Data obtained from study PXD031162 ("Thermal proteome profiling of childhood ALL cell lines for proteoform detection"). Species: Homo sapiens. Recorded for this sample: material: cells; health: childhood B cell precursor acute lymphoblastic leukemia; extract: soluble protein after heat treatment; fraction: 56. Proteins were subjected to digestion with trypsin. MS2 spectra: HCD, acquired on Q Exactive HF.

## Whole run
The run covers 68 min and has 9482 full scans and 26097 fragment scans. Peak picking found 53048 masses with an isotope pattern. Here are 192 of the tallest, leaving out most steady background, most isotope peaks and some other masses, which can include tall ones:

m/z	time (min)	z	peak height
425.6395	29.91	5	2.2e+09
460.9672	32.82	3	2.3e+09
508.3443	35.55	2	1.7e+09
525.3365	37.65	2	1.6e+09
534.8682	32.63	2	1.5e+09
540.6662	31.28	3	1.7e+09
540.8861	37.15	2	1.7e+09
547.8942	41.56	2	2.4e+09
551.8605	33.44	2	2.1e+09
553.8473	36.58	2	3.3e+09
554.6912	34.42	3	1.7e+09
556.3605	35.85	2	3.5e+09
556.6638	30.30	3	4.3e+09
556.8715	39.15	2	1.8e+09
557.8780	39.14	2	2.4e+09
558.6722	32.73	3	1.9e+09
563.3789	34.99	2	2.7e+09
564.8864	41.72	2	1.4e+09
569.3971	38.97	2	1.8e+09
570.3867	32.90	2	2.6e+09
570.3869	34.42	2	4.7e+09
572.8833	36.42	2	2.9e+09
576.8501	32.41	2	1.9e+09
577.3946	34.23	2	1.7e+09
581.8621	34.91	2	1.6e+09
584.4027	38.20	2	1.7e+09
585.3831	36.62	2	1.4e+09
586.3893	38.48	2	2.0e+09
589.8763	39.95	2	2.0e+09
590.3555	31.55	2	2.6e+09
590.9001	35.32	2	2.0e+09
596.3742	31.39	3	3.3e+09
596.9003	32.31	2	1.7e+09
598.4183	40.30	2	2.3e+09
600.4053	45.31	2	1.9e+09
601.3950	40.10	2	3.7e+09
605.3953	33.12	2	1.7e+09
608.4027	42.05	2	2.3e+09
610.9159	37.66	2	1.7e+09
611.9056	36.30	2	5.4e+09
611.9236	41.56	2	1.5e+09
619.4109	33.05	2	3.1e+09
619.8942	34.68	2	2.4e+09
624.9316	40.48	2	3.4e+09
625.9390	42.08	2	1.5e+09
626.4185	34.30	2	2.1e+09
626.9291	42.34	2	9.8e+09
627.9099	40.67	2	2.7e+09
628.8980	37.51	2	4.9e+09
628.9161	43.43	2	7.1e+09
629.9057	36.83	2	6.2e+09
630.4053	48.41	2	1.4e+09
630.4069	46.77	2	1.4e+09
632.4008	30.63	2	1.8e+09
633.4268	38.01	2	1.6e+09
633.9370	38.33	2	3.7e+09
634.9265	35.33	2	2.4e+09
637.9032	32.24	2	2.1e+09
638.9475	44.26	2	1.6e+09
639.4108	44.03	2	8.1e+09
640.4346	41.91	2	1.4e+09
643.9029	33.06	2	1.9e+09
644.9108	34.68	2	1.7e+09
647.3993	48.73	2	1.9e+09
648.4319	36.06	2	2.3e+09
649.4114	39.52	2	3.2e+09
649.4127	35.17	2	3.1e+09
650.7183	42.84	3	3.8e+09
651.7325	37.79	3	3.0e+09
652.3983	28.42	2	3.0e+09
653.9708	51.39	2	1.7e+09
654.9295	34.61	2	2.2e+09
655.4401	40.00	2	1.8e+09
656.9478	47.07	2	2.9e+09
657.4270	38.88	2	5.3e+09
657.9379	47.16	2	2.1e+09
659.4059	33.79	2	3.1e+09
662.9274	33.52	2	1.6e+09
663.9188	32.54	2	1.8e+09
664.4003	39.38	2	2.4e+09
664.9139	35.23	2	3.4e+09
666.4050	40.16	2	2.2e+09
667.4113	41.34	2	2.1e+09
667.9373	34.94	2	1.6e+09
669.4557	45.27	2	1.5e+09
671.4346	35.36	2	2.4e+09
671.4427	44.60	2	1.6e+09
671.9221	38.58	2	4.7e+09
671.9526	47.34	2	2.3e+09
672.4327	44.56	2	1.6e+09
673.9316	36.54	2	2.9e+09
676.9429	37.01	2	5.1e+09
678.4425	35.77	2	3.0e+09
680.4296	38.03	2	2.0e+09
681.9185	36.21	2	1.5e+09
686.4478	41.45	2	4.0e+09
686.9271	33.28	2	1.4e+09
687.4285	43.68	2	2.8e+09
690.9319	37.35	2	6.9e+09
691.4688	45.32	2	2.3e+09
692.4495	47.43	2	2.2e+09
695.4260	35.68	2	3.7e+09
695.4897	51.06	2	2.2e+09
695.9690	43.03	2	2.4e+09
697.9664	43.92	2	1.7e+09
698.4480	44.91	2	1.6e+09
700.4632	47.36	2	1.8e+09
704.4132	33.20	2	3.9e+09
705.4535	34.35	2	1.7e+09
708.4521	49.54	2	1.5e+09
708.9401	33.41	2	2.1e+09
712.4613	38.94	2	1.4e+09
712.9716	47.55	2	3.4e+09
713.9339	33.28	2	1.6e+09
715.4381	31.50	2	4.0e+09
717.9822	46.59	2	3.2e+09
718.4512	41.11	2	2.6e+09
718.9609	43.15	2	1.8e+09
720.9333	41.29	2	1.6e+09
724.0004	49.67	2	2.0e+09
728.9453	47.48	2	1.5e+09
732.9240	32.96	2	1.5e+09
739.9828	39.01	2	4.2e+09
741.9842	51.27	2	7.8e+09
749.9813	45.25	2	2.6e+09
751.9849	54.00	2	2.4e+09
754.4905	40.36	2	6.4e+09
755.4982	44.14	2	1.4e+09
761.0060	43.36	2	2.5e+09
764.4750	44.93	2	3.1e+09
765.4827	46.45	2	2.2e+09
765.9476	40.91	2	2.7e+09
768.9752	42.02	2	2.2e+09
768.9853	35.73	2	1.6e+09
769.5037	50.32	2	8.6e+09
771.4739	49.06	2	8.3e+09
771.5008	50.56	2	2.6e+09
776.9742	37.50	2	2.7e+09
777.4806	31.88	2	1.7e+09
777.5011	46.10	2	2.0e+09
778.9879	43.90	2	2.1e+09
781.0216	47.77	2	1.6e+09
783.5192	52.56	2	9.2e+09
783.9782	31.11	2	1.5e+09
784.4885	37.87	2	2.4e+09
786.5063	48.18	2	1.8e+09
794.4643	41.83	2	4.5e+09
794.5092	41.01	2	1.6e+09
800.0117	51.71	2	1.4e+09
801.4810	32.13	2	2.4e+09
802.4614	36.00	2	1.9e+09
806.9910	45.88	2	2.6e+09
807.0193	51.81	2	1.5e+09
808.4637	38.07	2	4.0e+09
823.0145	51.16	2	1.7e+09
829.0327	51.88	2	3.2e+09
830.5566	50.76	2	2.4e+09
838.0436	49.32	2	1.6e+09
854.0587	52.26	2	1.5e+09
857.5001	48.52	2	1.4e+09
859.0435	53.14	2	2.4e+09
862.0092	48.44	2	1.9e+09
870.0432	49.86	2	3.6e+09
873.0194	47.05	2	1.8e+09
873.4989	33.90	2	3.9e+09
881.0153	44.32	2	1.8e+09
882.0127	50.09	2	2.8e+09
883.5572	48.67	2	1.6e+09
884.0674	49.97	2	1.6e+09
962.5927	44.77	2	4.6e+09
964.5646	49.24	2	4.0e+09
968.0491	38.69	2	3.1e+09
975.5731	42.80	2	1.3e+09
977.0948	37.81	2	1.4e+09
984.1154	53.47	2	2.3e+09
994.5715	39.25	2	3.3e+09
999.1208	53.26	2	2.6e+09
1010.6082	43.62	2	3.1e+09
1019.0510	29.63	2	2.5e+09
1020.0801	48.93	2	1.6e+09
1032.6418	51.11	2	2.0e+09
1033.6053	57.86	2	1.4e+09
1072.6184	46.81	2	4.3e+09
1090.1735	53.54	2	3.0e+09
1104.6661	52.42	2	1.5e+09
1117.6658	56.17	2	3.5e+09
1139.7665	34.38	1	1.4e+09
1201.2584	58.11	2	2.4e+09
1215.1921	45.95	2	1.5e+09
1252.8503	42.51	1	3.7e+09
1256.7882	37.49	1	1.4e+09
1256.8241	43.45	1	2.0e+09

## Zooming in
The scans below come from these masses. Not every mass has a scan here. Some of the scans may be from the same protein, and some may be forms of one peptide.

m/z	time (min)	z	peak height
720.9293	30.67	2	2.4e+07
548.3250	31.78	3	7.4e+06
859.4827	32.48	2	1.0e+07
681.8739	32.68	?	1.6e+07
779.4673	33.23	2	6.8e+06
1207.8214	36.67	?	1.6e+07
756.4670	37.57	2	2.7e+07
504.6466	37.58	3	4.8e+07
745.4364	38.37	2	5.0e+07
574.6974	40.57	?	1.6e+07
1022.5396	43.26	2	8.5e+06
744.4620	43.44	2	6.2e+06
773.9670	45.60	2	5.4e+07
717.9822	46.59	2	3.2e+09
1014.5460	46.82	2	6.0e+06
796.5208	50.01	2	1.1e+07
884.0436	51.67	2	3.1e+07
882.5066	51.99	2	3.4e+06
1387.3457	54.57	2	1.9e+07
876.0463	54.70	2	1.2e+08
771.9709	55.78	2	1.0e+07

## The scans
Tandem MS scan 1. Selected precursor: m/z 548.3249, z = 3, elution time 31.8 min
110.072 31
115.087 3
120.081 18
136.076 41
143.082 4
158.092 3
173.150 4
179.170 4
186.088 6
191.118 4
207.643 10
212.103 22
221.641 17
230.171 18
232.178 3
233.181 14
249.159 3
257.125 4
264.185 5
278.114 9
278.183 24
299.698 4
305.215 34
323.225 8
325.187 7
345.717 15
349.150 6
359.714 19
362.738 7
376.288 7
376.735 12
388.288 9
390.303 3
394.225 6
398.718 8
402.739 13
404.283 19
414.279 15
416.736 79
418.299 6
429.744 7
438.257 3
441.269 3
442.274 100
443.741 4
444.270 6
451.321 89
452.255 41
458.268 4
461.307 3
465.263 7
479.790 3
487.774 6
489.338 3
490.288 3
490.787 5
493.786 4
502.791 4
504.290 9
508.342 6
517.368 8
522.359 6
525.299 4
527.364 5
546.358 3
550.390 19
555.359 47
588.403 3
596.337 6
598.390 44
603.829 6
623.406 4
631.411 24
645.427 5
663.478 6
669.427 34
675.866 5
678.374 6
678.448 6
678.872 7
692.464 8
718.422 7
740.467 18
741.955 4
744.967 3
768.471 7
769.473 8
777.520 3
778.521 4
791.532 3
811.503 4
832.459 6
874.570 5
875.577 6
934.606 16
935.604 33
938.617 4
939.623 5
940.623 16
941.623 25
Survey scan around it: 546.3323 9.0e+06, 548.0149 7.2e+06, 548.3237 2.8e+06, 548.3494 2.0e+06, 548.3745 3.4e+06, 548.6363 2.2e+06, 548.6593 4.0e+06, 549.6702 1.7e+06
First choice: (+304.21)-HLYNAAAFK(+304.21)
Match probability: 99%
Other candidates: none in contention
Source protein: Interferon-related developmental regulator 2 (IFRD2, Q12894)
Matched peaks: y1 +K(+304.21) = 451.321, y2 +F = 598.390, y2++ = 299.698, y3 +A = 669.427, y4 +A = 740.467, y5 +A = 811.503, b1 +(+304.21)-H = 442.274, b1++ = 221.641, b2 +L = 555.359, b2++ = 278.183, b3 +Y = 718.422, b3++ = 359.714, b4 +N = 832.459, b4++ = 416.736, b5++ +A = 452.255, b6++ +A = 487.774, b5-NH3++ = 443.741, a1 = 414.279, a2 = 527.364, int. AA-CO = 115.087, int. AA = 143.082, int. NA-CO = 158.092, int. NA = 186.088, int. NAA = 257.125, int. YN = 278.114, int. YNA = 349.150, imm(H) = 110.072, imm(F) = 120.081, imm(Y) = 136.076, intact tag = 305.215

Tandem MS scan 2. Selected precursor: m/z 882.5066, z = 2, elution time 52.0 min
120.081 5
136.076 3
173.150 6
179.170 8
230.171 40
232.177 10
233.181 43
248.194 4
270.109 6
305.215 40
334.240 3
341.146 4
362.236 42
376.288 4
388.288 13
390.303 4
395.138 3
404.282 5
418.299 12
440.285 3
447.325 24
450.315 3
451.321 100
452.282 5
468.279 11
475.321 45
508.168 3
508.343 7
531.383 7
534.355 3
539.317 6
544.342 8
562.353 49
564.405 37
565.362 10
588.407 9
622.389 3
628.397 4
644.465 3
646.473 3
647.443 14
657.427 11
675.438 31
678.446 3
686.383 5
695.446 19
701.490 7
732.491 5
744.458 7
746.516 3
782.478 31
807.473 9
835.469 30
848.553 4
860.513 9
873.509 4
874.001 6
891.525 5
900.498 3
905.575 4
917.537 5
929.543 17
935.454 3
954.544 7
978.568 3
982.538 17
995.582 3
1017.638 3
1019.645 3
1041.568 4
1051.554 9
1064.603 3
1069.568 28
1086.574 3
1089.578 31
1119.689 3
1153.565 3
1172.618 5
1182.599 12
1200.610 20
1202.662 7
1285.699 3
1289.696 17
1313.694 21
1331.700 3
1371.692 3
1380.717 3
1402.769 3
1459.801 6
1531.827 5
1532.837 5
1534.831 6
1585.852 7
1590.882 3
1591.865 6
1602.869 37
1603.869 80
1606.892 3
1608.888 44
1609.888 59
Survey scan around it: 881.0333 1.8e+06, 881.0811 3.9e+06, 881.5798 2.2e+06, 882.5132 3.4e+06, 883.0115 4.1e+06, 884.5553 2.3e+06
First choice: (+304.21)-GISIC(+57.02)FSMLK(+304.21)
Match probability: 99%
Other candidates: none in contention
Source protein: Exportin-7 (XPO7, Q9UIA9)
Matched peaks: y1 +K(+304.21) = 451.321, y2 +L = 564.405, y3 +M = 695.446, y4 +S = 782.478, y5 +F = 929.543, y6 +C(+57.02) = 1089.578, y7 +I = 1202.662, y8 +S = 1289.696, y9 +I = 1402.769, b1 +(+304.21)-G = 362.236, b2 +I = 475.321, b3 +S = 562.353, b4 +I = 675.438, b5 +C(+57.02) = 835.469, b6 +F = 982.538, b7 +S = 1069.568, b8 +M = 1200.610, b9 +L = 1313.694, b3-H2O = 544.342, b4-H2O = 657.427, b7-H2O = 1051.554, b8-H2O = 1182.599, a1 = 334.240, a2 = 447.325, a3 = 534.355, a4 = 647.443, a5 = 807.473, a6 = 954.544, a7 = 1041.568, a8 = 1172.618, a9 = 1285.699, precursor-H2O++ = 873.509, precursor-NH3++ = 874.001, int. C(+57.02)FS = 395.138, imm(F) = 120.081, intact tag = 305.215

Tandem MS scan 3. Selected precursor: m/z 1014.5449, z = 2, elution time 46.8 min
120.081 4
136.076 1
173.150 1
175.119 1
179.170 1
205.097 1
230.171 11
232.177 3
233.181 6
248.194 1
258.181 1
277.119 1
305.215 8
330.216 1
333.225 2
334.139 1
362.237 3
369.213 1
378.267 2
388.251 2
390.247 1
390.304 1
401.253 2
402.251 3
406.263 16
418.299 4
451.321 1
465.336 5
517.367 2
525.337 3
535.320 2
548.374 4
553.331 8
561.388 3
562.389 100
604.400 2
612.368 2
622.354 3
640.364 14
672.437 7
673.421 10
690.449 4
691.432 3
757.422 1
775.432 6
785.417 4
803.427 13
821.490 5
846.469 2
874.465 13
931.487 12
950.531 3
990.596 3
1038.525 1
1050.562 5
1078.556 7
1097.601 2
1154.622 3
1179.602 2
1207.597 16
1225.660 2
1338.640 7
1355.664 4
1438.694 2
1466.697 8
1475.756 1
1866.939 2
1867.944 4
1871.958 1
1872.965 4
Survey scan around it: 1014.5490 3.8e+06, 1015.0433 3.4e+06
First choice: unknown

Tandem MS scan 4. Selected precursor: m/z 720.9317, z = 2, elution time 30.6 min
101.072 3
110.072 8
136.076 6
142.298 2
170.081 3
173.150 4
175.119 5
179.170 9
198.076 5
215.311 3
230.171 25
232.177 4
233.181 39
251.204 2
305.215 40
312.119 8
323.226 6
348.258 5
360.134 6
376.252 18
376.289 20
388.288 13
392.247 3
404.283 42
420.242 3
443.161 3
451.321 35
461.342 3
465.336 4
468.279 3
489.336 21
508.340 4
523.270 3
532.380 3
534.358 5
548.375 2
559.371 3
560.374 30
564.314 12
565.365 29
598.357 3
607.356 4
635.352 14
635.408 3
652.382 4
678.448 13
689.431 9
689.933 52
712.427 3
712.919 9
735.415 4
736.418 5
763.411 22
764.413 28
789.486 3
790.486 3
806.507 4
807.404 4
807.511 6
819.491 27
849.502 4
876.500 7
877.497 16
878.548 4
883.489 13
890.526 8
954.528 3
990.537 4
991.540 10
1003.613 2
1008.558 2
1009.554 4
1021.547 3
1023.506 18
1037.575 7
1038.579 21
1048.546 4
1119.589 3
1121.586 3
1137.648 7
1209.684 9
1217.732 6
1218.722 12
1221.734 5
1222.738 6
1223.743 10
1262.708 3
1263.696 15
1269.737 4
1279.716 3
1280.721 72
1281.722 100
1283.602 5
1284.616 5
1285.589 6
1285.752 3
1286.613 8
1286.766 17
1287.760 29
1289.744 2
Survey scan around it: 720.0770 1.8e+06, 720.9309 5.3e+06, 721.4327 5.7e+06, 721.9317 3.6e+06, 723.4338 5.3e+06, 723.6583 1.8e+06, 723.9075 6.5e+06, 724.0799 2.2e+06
First choice: (+304.21)-VC(+57.02)AQINK(+304.21)
Match probability: 99%
Other candidates: none in contention
Source protein: Caspase-8 (CASP8, Q14790)
Matched peaks: y1 +K(+304.21) = 451.321, y2 +N = 565.365, y3 +I = 678.448, y4 +Q = 806.507, y6 +C(+57.02)A = 1037.575, b1 +(+304.21)-V = 404.283, b2 +C(+57.02) = 564.314, b3 +A = 635.352, b4 +Q = 763.411, b5 +I = 876.500, b6 +N = 990.537, y4-NH3 = 789.486, a1 = 376.289, a3 = 607.356, a4 = 735.415, imm(Q) = 101.072, intact tag = 305.215

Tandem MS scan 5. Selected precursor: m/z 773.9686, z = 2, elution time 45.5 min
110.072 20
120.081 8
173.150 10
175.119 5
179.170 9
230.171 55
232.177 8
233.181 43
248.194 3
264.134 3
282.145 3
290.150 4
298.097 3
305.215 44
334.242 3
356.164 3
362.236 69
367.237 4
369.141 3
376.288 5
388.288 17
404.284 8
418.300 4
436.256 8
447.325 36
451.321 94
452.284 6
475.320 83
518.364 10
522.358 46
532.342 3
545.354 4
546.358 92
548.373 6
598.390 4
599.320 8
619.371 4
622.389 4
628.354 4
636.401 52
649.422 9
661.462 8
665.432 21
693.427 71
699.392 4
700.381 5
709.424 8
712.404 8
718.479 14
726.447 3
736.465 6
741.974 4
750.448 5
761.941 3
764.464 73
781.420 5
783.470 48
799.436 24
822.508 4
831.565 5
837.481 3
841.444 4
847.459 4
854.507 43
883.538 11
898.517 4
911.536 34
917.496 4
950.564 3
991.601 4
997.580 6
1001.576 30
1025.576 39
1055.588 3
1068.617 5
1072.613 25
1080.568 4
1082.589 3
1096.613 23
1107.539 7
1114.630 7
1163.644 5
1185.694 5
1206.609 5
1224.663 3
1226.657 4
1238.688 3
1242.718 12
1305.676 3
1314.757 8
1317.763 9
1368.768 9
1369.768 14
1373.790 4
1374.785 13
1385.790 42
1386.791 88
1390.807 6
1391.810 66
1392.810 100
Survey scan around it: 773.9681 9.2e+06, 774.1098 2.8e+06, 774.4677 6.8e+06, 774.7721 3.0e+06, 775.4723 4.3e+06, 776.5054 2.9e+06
First choice: (+304.21)-GIAFAFNAK(+304.21)
Match probability: 99%
Other candidates: none in contention
Source protein: Exportin-7 (XPO7, Q9UIA9)
Matched peaks: y1 +K(+304.21) = 451.321, y2 +A = 522.358, y3 +N = 636.401, y4 +F = 783.470, y5 +A = 854.507, y6 +F = 1001.576, y7 +A = 1072.613, y8 +I = 1185.694, b1 +(+304.21)-G = 362.236, b2 +I = 475.320, b3 +A = 546.358, b4 +F = 693.427, b5 +A = 764.464, b6 +F = 911.536, b7 +N = 1025.576, b8 +A = 1096.613, y3-NH3 = 619.371, y5-NH3 = 837.481, y7-NH3 = 1055.588, a1 = 334.242, a2 = 447.325, a3 = 518.364, a4 = 665.432, a5 = 736.465, a6 = 883.538, a7 = 997.580, a8 = 1068.617, int. AFA = 290.150, imm(F) = 120.081, intact tag = 305.215

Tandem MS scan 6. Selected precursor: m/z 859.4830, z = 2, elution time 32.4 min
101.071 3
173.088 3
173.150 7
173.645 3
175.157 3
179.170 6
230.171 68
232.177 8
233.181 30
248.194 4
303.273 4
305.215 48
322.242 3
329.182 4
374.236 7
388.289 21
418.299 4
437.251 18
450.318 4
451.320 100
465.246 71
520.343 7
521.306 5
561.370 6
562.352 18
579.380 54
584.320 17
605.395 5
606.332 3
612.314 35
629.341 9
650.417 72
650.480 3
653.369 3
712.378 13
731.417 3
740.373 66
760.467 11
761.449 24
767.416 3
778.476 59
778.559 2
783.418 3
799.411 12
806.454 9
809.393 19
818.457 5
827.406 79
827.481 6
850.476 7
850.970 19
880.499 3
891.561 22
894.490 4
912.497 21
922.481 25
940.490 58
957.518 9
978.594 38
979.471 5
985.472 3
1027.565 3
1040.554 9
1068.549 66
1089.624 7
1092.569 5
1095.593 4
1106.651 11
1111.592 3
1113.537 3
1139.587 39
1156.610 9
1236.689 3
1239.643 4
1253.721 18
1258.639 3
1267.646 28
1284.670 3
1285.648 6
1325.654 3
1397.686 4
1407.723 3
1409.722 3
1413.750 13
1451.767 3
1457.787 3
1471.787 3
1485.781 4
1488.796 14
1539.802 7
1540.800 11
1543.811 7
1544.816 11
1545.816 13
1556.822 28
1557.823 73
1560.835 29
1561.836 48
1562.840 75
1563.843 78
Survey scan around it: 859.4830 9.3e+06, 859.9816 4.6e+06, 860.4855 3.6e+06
First choice: (+304.21)-C(+57.02)FQSIQAQK(+304.21)
Match probability: 99%
Other candidates: none in contention
Source protein: Lys-63-specific deubiquitinase BRCC36 (BRCC3, P46736)
Matched peaks: y1 +K(+304.21) = 451.320, y2 +Q = 579.380, y3 +A = 650.417, y4 +Q = 778.476, y5 +I = 891.561, y6 +S = 978.594, y7 +Q = 1106.651, y8 +F = 1253.721, b1 +(+304.21)-C(+57.02) = 465.246, b2 +F = 612.314, b3 +Q = 740.373, b4 +S = 827.406, b5 +I = 940.490, b6 +Q = 1068.549, b7 +A = 1139.587, b8 +Q = 1267.646, y2-H2O = 561.370, y2-NH3 = 562.352, y4-H2O = 760.467, y4-NH3 = 761.449, y7-NH3 = 1089.624, y8-NH3 = 1236.689, b4-H2O = 809.393, b5-H2O = 922.481, a1 = 437.251, a2 = 584.320, a3 = 712.378, a4 = 799.411, a5 = 912.497, a6 = 1040.554, a7 = 1111.592, a8 = 1239.643, precursor-H2O++ = 850.476, precursor-NH3++ = 850.970, int. QSI = 329.182, imm(Q) = 101.071, intact tag = 305.215

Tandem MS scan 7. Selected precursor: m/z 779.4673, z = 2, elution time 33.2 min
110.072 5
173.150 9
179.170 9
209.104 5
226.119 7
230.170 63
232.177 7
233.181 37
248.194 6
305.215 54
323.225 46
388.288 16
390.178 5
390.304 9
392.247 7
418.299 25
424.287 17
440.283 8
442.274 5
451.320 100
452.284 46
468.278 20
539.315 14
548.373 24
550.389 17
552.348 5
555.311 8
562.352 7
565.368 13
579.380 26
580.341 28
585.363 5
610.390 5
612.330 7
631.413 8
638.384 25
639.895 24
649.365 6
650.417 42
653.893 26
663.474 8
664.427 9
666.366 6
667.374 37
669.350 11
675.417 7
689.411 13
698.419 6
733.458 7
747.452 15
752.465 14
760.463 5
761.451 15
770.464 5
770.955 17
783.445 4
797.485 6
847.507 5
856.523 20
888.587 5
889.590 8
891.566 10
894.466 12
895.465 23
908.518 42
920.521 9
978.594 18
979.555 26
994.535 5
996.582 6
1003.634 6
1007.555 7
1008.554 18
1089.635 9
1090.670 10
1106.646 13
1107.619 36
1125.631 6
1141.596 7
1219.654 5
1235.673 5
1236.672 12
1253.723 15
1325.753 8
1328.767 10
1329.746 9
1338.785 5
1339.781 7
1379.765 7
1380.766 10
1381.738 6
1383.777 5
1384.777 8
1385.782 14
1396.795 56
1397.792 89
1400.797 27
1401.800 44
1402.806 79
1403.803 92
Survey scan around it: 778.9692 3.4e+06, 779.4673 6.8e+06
Relative to scan 6, this peptide measures about 160.03 Da lighter. Recurring here: that scan's y1, y2, y3, y5, y6 and y7. Shifted by that mass: scan 6's b2 to 452.284 (b1 here), b3 to 580.341 (b2 here), b4 to 667.374 (b3 here), b6 to 908.518 (b5 here), b7 to 979.555 (b6 here).
First choice: (+304.21)-FQSIQAQK(+304.21)
Match probability: 99%
Other candidates: none in contention
Source protein: Lys-63-specific deubiquitinase BRCC36 (BRCC3, P46736)
Matched peaks: y1 +K(+304.21) = 451.320, y2 +Q = 579.380, y3 +A = 650.417, y5 +IQ = 891.566, y6 +S = 978.594, y7 +Q = 1106.646, b1 +(+304.21)-F = 452.284, b2 +Q = 580.341, b3 +S = 667.374, b5 +IQ = 908.518, b6 +A = 979.555, b7 +Q = 1107.619, y2-NH3 = 562.352, y4-H2O = 760.463, y4-NH3 = 761.451, b3-H2O = 649.365, a1 = 424.287, a2 = 552.348, precursor-H2O++ = 770.464, precursor-NH3++ = 770.955, intact tag = 305.215

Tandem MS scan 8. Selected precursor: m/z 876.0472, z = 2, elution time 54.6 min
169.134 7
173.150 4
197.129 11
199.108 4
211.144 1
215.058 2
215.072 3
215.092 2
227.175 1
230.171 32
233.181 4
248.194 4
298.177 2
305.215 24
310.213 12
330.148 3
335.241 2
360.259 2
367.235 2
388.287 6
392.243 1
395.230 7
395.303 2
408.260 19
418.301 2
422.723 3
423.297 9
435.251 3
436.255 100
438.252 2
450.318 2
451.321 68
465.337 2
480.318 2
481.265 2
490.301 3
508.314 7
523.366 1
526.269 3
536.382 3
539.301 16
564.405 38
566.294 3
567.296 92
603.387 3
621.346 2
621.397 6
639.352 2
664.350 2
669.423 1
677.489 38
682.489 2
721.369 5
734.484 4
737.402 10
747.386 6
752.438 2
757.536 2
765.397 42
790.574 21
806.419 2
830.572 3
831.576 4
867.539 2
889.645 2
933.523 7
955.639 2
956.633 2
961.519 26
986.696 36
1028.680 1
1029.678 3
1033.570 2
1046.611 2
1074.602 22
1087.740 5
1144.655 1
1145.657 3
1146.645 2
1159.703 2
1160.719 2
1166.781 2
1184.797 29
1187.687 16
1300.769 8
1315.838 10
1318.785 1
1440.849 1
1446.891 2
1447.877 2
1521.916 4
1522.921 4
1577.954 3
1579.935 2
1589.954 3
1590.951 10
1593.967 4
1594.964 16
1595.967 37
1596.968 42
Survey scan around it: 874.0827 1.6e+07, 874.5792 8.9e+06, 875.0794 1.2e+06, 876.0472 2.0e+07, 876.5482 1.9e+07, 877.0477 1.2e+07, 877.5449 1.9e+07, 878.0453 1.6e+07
First choice: (+304.21)-MMPTPVILLK(+304.21)
Match probability: 99%
Other candidates: none in contention
Source protein: T-complex protein 1 subunit eta (CCT7, Q99832)
Matched peaks: y1 +K(+304.21) = 451.321, y2 +L = 564.405, y3 +L = 677.489, y4 +I = 790.574, y5 +V = 889.645, y6 +P = 986.696, y7 +T = 1087.740, y8 +P = 1184.797, y9 +M = 1315.838, b1 +(+304.21)-M = 436.255, b2 +M = 567.296, b3 +P = 664.350, b4 +T = 765.397, b6 +PV = 961.519, b7 +I = 1074.602, b8 +L = 1187.687, b9 +L = 1300.769, y8-H2O = 1166.781, b4-H2O = 747.386, a1 = 408.260, a2 = 539.301, a4 = 737.402, a6 = 933.523, a7 = 1046.611, precursor-NH3++ = 867.539, int. PV-CO = 169.134, int. PV = 197.129, int. PT = 199.108, int. IL = 227.175, int. TPV = 298.177, int. PVI = 310.213, int. MPT = 330.148, int. PTPV = 395.230, int. PVIL = 423.297, int. PTPVI = 508.314, int. PVILL = 536.382, int. PTPVIL = 621.397, intact tag = 305.215

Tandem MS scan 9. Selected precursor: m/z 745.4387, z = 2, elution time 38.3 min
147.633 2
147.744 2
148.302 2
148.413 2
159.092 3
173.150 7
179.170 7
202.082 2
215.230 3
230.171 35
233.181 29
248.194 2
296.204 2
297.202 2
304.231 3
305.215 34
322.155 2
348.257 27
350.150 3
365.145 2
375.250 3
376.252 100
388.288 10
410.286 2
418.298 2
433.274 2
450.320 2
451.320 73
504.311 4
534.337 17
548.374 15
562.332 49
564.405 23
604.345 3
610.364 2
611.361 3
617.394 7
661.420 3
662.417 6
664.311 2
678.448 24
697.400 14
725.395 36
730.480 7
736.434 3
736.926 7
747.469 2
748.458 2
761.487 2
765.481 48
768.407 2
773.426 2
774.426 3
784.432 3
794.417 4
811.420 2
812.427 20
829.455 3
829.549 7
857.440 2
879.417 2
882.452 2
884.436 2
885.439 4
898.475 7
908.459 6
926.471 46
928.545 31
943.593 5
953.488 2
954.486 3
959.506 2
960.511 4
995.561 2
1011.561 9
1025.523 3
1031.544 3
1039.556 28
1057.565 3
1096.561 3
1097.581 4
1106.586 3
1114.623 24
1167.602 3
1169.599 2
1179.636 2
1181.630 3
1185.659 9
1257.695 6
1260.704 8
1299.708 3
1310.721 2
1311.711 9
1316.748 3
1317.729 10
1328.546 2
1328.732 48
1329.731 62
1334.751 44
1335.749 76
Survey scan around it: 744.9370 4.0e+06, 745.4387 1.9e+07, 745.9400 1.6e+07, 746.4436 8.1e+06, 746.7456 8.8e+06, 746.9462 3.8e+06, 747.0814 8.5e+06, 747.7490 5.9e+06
First choice: (+304.21)-AWYSNIK(+304.21)
Match probability: 99%
Other candidates: none in contention
Source protein: TBC1 domain family member 5 (TBC1D5, Q92609)
Matched peaks: y1 +K(+304.21) = 451.320, y2 +I = 564.405, y3 +N = 678.448, y4 +S = 765.481, y5 +Y = 928.545, y6 +W = 1114.623, b1 +(+304.21)-A = 376.252, b2 +W = 562.332, b3 +Y = 725.395, b4 +S = 812.427, b5 +N = 926.471, b6 +I = 1039.556, y3-NH3 = 661.420, y4-H2O = 747.469, y4-NH3 = 748.458, b4-H2O = 794.417, b5-H2O = 908.459, a1 = 348.257, a2 = 534.337, a3 = 697.400, a4 = 784.432, a5 = 898.475, a6 = 1011.561, precursor-H2O++ = 736.434, precursor-NH3++ = 736.926, int. SN = 202.082, int. WY-CO = 322.155, int. WY = 350.150, int. YSN = 365.145, imm(W) = 159.092, intact tag = 305.215

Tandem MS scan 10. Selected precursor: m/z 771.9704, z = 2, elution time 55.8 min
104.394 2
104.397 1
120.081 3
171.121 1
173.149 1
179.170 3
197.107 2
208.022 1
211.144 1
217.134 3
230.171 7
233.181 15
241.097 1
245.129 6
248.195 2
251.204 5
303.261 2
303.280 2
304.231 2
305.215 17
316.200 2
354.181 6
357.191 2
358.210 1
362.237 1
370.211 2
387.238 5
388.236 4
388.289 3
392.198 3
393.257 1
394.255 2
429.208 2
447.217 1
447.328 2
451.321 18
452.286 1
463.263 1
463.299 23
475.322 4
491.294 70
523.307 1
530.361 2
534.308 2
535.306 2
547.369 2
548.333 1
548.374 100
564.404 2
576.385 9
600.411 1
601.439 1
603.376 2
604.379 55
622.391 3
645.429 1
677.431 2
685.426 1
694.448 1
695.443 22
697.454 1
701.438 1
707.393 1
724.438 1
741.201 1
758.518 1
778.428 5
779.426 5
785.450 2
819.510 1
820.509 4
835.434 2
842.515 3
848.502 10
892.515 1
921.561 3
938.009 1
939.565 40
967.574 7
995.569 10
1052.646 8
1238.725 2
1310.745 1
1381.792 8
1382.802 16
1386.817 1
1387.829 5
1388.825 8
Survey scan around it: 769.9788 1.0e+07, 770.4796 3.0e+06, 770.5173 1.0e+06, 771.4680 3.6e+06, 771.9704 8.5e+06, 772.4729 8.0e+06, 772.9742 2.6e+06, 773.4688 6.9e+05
First choice: (+304.21)-WLPFFPK(+304.21)
Match probability: 99%
Other candidates: none in contention
Source protein: Rho guanine nucleotide exchange factor 11 (ARHGEF11, O15085)
Matched peaks: y1 +K(+304.21) = 451.321, y2 +P = 548.374, y3 +F = 695.443, y4 +F = 842.515, y5 +P = 939.565, y6 +L = 1052.646, b1 +(+304.21)-W = 491.294, b2 +L = 604.379, b3 +P = 701.438, b4 +F = 848.502, b5 +F = 995.569, y2-H2O = 530.361, y3-H2O = 677.431, a1 = 463.299, a2 = 576.385, a4 = 820.509, a5 = 967.574, int. LP = 211.144, int. PF-CO = 217.134, int. PF = 245.129, int. PFF = 392.198, imm(F) = 120.081, intact tag = 305.215

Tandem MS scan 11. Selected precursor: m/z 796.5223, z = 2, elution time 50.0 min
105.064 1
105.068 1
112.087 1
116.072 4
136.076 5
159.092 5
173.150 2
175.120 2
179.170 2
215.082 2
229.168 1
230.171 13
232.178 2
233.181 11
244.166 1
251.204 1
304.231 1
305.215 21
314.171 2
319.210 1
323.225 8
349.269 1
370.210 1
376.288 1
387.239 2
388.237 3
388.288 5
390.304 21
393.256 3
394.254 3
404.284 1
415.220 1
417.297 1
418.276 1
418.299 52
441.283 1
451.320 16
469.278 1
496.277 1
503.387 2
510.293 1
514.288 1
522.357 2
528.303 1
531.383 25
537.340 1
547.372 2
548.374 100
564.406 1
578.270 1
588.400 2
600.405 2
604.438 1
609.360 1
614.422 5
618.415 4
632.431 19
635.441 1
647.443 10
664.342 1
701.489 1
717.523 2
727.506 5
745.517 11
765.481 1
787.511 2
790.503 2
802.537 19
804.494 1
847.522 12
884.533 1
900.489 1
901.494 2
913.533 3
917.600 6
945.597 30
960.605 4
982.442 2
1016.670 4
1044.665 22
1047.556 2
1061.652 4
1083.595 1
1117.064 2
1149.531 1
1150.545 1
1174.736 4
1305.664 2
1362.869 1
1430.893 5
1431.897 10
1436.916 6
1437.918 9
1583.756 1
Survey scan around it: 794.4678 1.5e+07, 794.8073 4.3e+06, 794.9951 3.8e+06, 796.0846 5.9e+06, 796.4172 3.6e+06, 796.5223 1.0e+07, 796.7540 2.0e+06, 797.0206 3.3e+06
First choice: (+304.21)-ILTLGE(+14.02)VPK(+304.21)
Match probability: 90%
Other candidates: none in contention
Source protein: Exportin-7 (XPO7, Q9UIA9)
Matched peaks: y1 +K(+304.21) = 451.320, y2 +P = 548.374, y3 +V = 647.443, y4 +E(+14.02) = 790.503, y5 +G = 847.522, y6 +L = 960.605, y7 +T = 1061.652, y8 +L = 1174.736, b1 +(+304.21)-I = 418.299, b2 +L = 531.383, b3 +T = 632.431, b4 +L = 745.517, b5 +G = 802.537, b6 +E(+14.02) = 945.597, b7 +V = 1044.665, y4-NH3++ = 387.239, b3-H2O = 614.422, b4-H2O = 727.506, a1 = 390.304, a2 = 503.387, a3 = 604.438, a4 = 717.523, a6 = 917.600, a7 = 1016.670, precursor-H2O++ = 787.511, int. LGE(+14.02) = 314.171, int. TLGE(+14.02) = 415.220, intact tag = 305.215

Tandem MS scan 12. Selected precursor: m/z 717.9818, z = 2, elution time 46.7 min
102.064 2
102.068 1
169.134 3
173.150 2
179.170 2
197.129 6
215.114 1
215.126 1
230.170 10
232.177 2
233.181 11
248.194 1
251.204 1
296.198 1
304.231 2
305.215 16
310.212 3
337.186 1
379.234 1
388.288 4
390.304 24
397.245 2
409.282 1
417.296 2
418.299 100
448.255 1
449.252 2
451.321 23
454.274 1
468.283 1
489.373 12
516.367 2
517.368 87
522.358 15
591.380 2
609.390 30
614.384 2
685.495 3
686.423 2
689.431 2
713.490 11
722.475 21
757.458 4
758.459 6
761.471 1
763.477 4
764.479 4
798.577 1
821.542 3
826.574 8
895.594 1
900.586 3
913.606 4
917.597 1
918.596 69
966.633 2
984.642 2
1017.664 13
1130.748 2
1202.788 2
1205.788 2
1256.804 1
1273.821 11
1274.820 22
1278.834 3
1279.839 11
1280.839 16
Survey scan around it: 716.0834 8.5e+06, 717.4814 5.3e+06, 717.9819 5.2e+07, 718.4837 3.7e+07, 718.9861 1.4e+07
First choice: (+304.21)-LVPVLSAK(+304.21)
Match probability: 99%
Other candidates: none in contention
Source protein: Transaldolase (TALDO1, P37837)
Matched peaks: y1 +K(+304.21) = 451.321, y2 +A = 522.358, y3 +S = 609.390, y4 +L = 722.475, y5 +V = 821.542, y6 +P = 918.596, y7 +V = 1017.664, b1 +(+304.21)-L = 418.299, b2 +V = 517.368, b4 +PV = 713.490, b5 +L = 826.574, b6 +S = 913.606, b7 +A = 984.642, y3-H2O = 591.380, y6-H2O = 900.586, b6-H2O = 895.594, b7-H2O = 966.633, a1 = 390.304, a2 = 489.373, a4 = 685.495, a5 = 798.577, int. VP-CO = 169.134, int. VP = 197.129, int. VPV = 296.198, int. PVL = 310.212, int. PVLS = 397.245, int. VPVL = 409.282, int. PVLSA = 468.283, intact tag = 305.215

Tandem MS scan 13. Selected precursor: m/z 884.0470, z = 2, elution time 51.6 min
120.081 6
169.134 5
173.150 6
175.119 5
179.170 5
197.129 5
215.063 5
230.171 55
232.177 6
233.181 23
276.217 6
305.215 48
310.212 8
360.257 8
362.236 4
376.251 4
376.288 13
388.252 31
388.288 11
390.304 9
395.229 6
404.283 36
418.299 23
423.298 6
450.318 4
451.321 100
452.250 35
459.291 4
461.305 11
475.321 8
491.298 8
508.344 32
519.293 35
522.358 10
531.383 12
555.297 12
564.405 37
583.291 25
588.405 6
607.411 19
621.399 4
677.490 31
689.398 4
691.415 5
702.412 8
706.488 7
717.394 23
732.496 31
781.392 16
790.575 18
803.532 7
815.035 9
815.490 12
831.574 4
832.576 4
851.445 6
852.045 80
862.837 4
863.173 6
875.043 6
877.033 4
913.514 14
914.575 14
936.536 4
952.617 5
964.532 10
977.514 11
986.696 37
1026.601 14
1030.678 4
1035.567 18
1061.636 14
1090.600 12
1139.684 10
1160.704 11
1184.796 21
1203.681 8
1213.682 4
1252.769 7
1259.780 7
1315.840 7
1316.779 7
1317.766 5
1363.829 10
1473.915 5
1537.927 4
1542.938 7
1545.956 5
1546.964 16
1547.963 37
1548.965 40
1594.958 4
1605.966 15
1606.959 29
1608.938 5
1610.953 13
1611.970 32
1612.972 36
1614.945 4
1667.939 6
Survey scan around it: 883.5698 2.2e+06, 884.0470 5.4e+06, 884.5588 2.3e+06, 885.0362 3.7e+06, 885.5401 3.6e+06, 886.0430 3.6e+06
Compared with scan 8, this peptide measures about 16.00 Da heavier. The peaks in common include that scan's y1, y2, y3, y4, y6, y8 and y9. Shifted by that mass: scan 8's b1 to 452.250, b2 to 583.291, b4 to 781.392, b6 to 977.514, b7 to 1090.600.
First choice: (+304.21)-M(+15.99)MPTPVILLK(+304.21)
Match probability: 99%
Other candidates: none in contention
Source protein: T-complex protein 1 subunit eta (CCT7, Q99832)
Matched peaks: y1 +K(+304.21) = 451.321, y2 +L = 564.405, y3 +L = 677.490, y4 +I = 790.575, y6 +PV = 986.696, y8 +PT = 1184.796, y9 +M = 1315.840, b1 +(+304.21)-M(+15.99) = 452.250, b2 +M = 583.291, b4 +PT = 781.392, b6 +PV = 977.514, b7 +I = 1090.600, b8 +L = 1203.681, b9 +L = 1316.779, b2-CH4SO = 519.293, b4-CH4SO = 717.394, b6-CH4SO = 913.514, b7-CH4SO = 1026.601, b8-CH4SO = 1139.684, b9-CH4SO = 1252.769, a2 = 555.297, precursor-CH4SO++ = 852.045, precursor-H2O++ = 875.043, int. PVI = 310.212, int. PTPV = 395.229, int. PVIL = 423.298, int. PTPVIL = 621.399, intact tag = 305.215

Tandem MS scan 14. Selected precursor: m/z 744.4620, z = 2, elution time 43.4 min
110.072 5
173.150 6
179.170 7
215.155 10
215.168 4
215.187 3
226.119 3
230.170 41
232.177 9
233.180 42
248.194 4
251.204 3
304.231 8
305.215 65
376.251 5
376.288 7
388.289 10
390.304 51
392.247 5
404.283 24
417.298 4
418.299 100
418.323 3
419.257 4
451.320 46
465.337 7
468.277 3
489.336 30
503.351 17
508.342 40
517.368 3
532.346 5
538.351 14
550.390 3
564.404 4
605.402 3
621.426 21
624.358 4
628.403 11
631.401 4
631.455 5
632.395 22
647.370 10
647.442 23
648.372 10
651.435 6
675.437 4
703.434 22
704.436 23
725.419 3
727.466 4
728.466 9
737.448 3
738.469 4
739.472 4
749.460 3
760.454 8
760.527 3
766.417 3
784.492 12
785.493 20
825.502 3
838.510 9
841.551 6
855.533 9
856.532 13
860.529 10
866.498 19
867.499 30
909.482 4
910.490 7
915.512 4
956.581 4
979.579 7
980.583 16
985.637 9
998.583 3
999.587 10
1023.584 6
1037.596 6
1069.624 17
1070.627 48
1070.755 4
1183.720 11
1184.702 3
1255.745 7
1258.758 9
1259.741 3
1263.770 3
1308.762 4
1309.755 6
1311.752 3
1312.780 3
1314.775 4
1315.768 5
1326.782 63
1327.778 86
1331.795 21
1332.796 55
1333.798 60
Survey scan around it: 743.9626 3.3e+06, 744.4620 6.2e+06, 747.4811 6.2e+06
First choice: (+304.21)-NLTAYR(+14.02)K(+304.21)
Match probability: 40%
Other candidates: none in contention
Source protein: Coronin-2A (CORO2A, Q92828), if the peptide is right
Matched peaks: y1 +K(+304.21) = 451.320, y2 +R(+14.02) = 621.426, y3 +Y = 784.492, y4 +A = 855.533, y5 +T = 956.581, b1 +(+304.21)-N = 419.257, b2 +L = 532.346, b4 +TA = 704.436, b5 +Y = 867.499, b6 +R(+14.02) = 1037.596, y4-NH3 = 838.510, a3 = 605.402, intact tag = 305.215

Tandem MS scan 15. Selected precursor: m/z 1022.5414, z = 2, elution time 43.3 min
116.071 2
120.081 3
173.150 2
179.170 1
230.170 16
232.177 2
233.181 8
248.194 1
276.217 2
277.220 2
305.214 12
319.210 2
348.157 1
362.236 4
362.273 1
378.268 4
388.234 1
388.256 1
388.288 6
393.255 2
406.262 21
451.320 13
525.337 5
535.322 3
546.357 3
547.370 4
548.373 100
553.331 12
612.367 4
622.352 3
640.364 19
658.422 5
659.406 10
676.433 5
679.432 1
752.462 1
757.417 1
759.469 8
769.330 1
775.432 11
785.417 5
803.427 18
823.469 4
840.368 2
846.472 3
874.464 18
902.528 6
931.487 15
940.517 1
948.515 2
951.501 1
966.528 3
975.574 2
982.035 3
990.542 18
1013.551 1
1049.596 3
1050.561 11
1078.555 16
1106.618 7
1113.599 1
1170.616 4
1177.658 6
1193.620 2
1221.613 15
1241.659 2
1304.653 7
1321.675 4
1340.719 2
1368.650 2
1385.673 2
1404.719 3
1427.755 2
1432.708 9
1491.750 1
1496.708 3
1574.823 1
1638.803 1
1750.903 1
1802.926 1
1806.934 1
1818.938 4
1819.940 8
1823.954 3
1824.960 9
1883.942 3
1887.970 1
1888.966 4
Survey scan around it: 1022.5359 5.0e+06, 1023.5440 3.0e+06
First choice: (+304.21)-TFSYAGFE(+14.02)M(+15.99)QPK(+304.21)
Match probability: 90%
Other candidates: none in contention
Source protein: T-complex protein 1 subunit eta (CCT7, Q99832)
Matched peaks: y1 +K(+304.21) = 451.320, y2 +P = 548.373, y3 +Q = 676.433, y4 +M(+15.99) = 823.469, y5 +E(+14.02) = 966.528, y6 +F = 1113.599, y7 +G = 1170.616, y8 +A = 1241.659, y9 +Y = 1404.719, y10 +S = 1491.750, b1 +(+304.21)-T = 406.262, b2 +F = 553.331, b3 +S = 640.364, b4 +Y = 803.427, b5 +A = 874.464, b6 +G = 931.487, b7 +F = 1078.555, b8 +E(+14.02) = 1221.613, b9 +M(+15.99) = 1368.650, b10 +Q = 1496.708, y3-H2O = 658.422, y3-NH3 = 659.406, y4-CH4SO = 759.469, y5-CH4SO = 902.528, y5-H2O = 948.515, y6-CH4SO = 1049.596, y7-CH4SO = 1106.618, y8-CH4SO = 1177.658, y9-CH4SO = 1340.719, y10-CH4SO = 1427.755, y11-CH4SO = 1574.823, b2-H2O = 535.322, b3-H2O = 622.352, b4-H2O = 785.417, b9-CH4SO = 1304.653, b10-CH4SO = 1432.708, a1 = 378.268, a2 = 525.337, a3 = 612.367, a4 = 775.432, a5 = 846.472, a7 = 1050.561, a8 = 1193.620, precursor-CH4SO++ = 990.542, int. GFE(+14.02) = 348.157, imm(F) = 120.081, intact tag = 305.214

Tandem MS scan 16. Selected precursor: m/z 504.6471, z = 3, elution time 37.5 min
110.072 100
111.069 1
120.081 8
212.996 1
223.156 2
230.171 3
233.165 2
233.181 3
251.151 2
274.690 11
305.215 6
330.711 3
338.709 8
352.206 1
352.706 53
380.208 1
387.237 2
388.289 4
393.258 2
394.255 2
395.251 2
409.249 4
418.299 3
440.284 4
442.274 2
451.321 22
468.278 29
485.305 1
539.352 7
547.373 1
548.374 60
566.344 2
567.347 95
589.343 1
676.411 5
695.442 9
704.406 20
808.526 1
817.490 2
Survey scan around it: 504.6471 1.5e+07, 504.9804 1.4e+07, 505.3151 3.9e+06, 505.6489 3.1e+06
First choice: (+304.21)-YVHLFPK(+304.21)
Match probability: 99%
Other candidates: none in contention
Source protein: U5 small nuclear ribonucleoprotein 200 kDa helicase (SNRNP200, O75643)
Matched peaks: y1 +K(+304.21) = 451.321, y2 +P = 548.374, y2++ = 274.690, y3 +F = 695.442, y4 +L = 808.526, b1 +(+304.21)-Y = 468.278, b2 +V = 567.347, b3 +H = 704.406, b3++ = 352.706, b4 +L = 817.490, b4++ = 409.249, a1 = 440.284, a2 = 539.352, a3 = 676.411, int. HL-CO = 223.156, int. HL = 251.151, imm(H) = 110.072, imm(F) = 120.081, intact tag = 305.215

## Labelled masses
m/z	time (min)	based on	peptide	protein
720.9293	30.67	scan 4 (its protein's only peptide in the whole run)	(+304.21)-VC(+57.02)AQINK(+304.21)	CASP8 (rests on one peptide)
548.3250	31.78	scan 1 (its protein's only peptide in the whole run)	(+304.21)-HLYNAAAFK(+304.21)	IFRD2 (rests on one peptide)
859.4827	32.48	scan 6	(+304.21)-C(+57.02)FQSIQAQK(+304.21)	BRCC3
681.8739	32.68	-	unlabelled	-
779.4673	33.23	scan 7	(+304.21)-FQSIQAQK(+304.21)	BRCC3
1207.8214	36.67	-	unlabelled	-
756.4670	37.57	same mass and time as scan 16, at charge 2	(+304.21)-YVHLFPK(+304.21)	SNRNP200
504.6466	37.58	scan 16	(+304.21)-YVHLFPK(+304.21)	SNRNP200
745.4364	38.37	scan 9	(+304.21)-AWYSNIK(+304.21)	TBC1D5
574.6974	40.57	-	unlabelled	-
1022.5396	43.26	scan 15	(+304.21)-TFSYAGFE(+14.02)M(+15.99)QPK(+304.21)	CCT7
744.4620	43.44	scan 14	(+304.21)-NLTAYR(+14.02)K(+304.21) (only a guess)	CORO2A, if the peptide is right
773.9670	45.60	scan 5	(+304.21)-GIAFAFNAK(+304.21)	XPO7
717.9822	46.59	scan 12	(+304.21)-LVPVLSAK(+304.21)	TALDO1
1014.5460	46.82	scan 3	unlabelled	-
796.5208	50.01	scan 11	(+304.21)-ILTLGE(+14.02)VPK(+304.21)	XPO7
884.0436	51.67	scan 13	(+304.21)-M(+15.99)MPTPVILLK(+304.21)	CCT7
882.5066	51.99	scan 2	(+304.21)-GISIC(+57.02)FSMLK(+304.21)	XPO7
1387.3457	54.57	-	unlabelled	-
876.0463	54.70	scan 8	(+304.21)-MMPTPVILLK(+304.21)	CCT7
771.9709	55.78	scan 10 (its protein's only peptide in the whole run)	(+304.21)-WLPFFPK(+304.21)	ARHGEF11 (rests on one peptide)

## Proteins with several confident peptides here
- Scans 2, 5 and 11: 3 peptides of Exportin-7 (XPO7, Q9UIA9). These scans cover residues 728-736, 813-821 and 831-840 of its 1087 residues.
- Scans 6 and 7: 2 peptides of Lys-63-specific deubiquitinase BRCC36 (BRCC3, P46736). These scans cover residues 172-180 of its 316 residues.
- Scans 8, 13 and 15: 2 peptides of T-complex protein 1 subunit eta (CCT7, Q99832). These scans cover residues 1-10 and 219-230 of its 543 residues.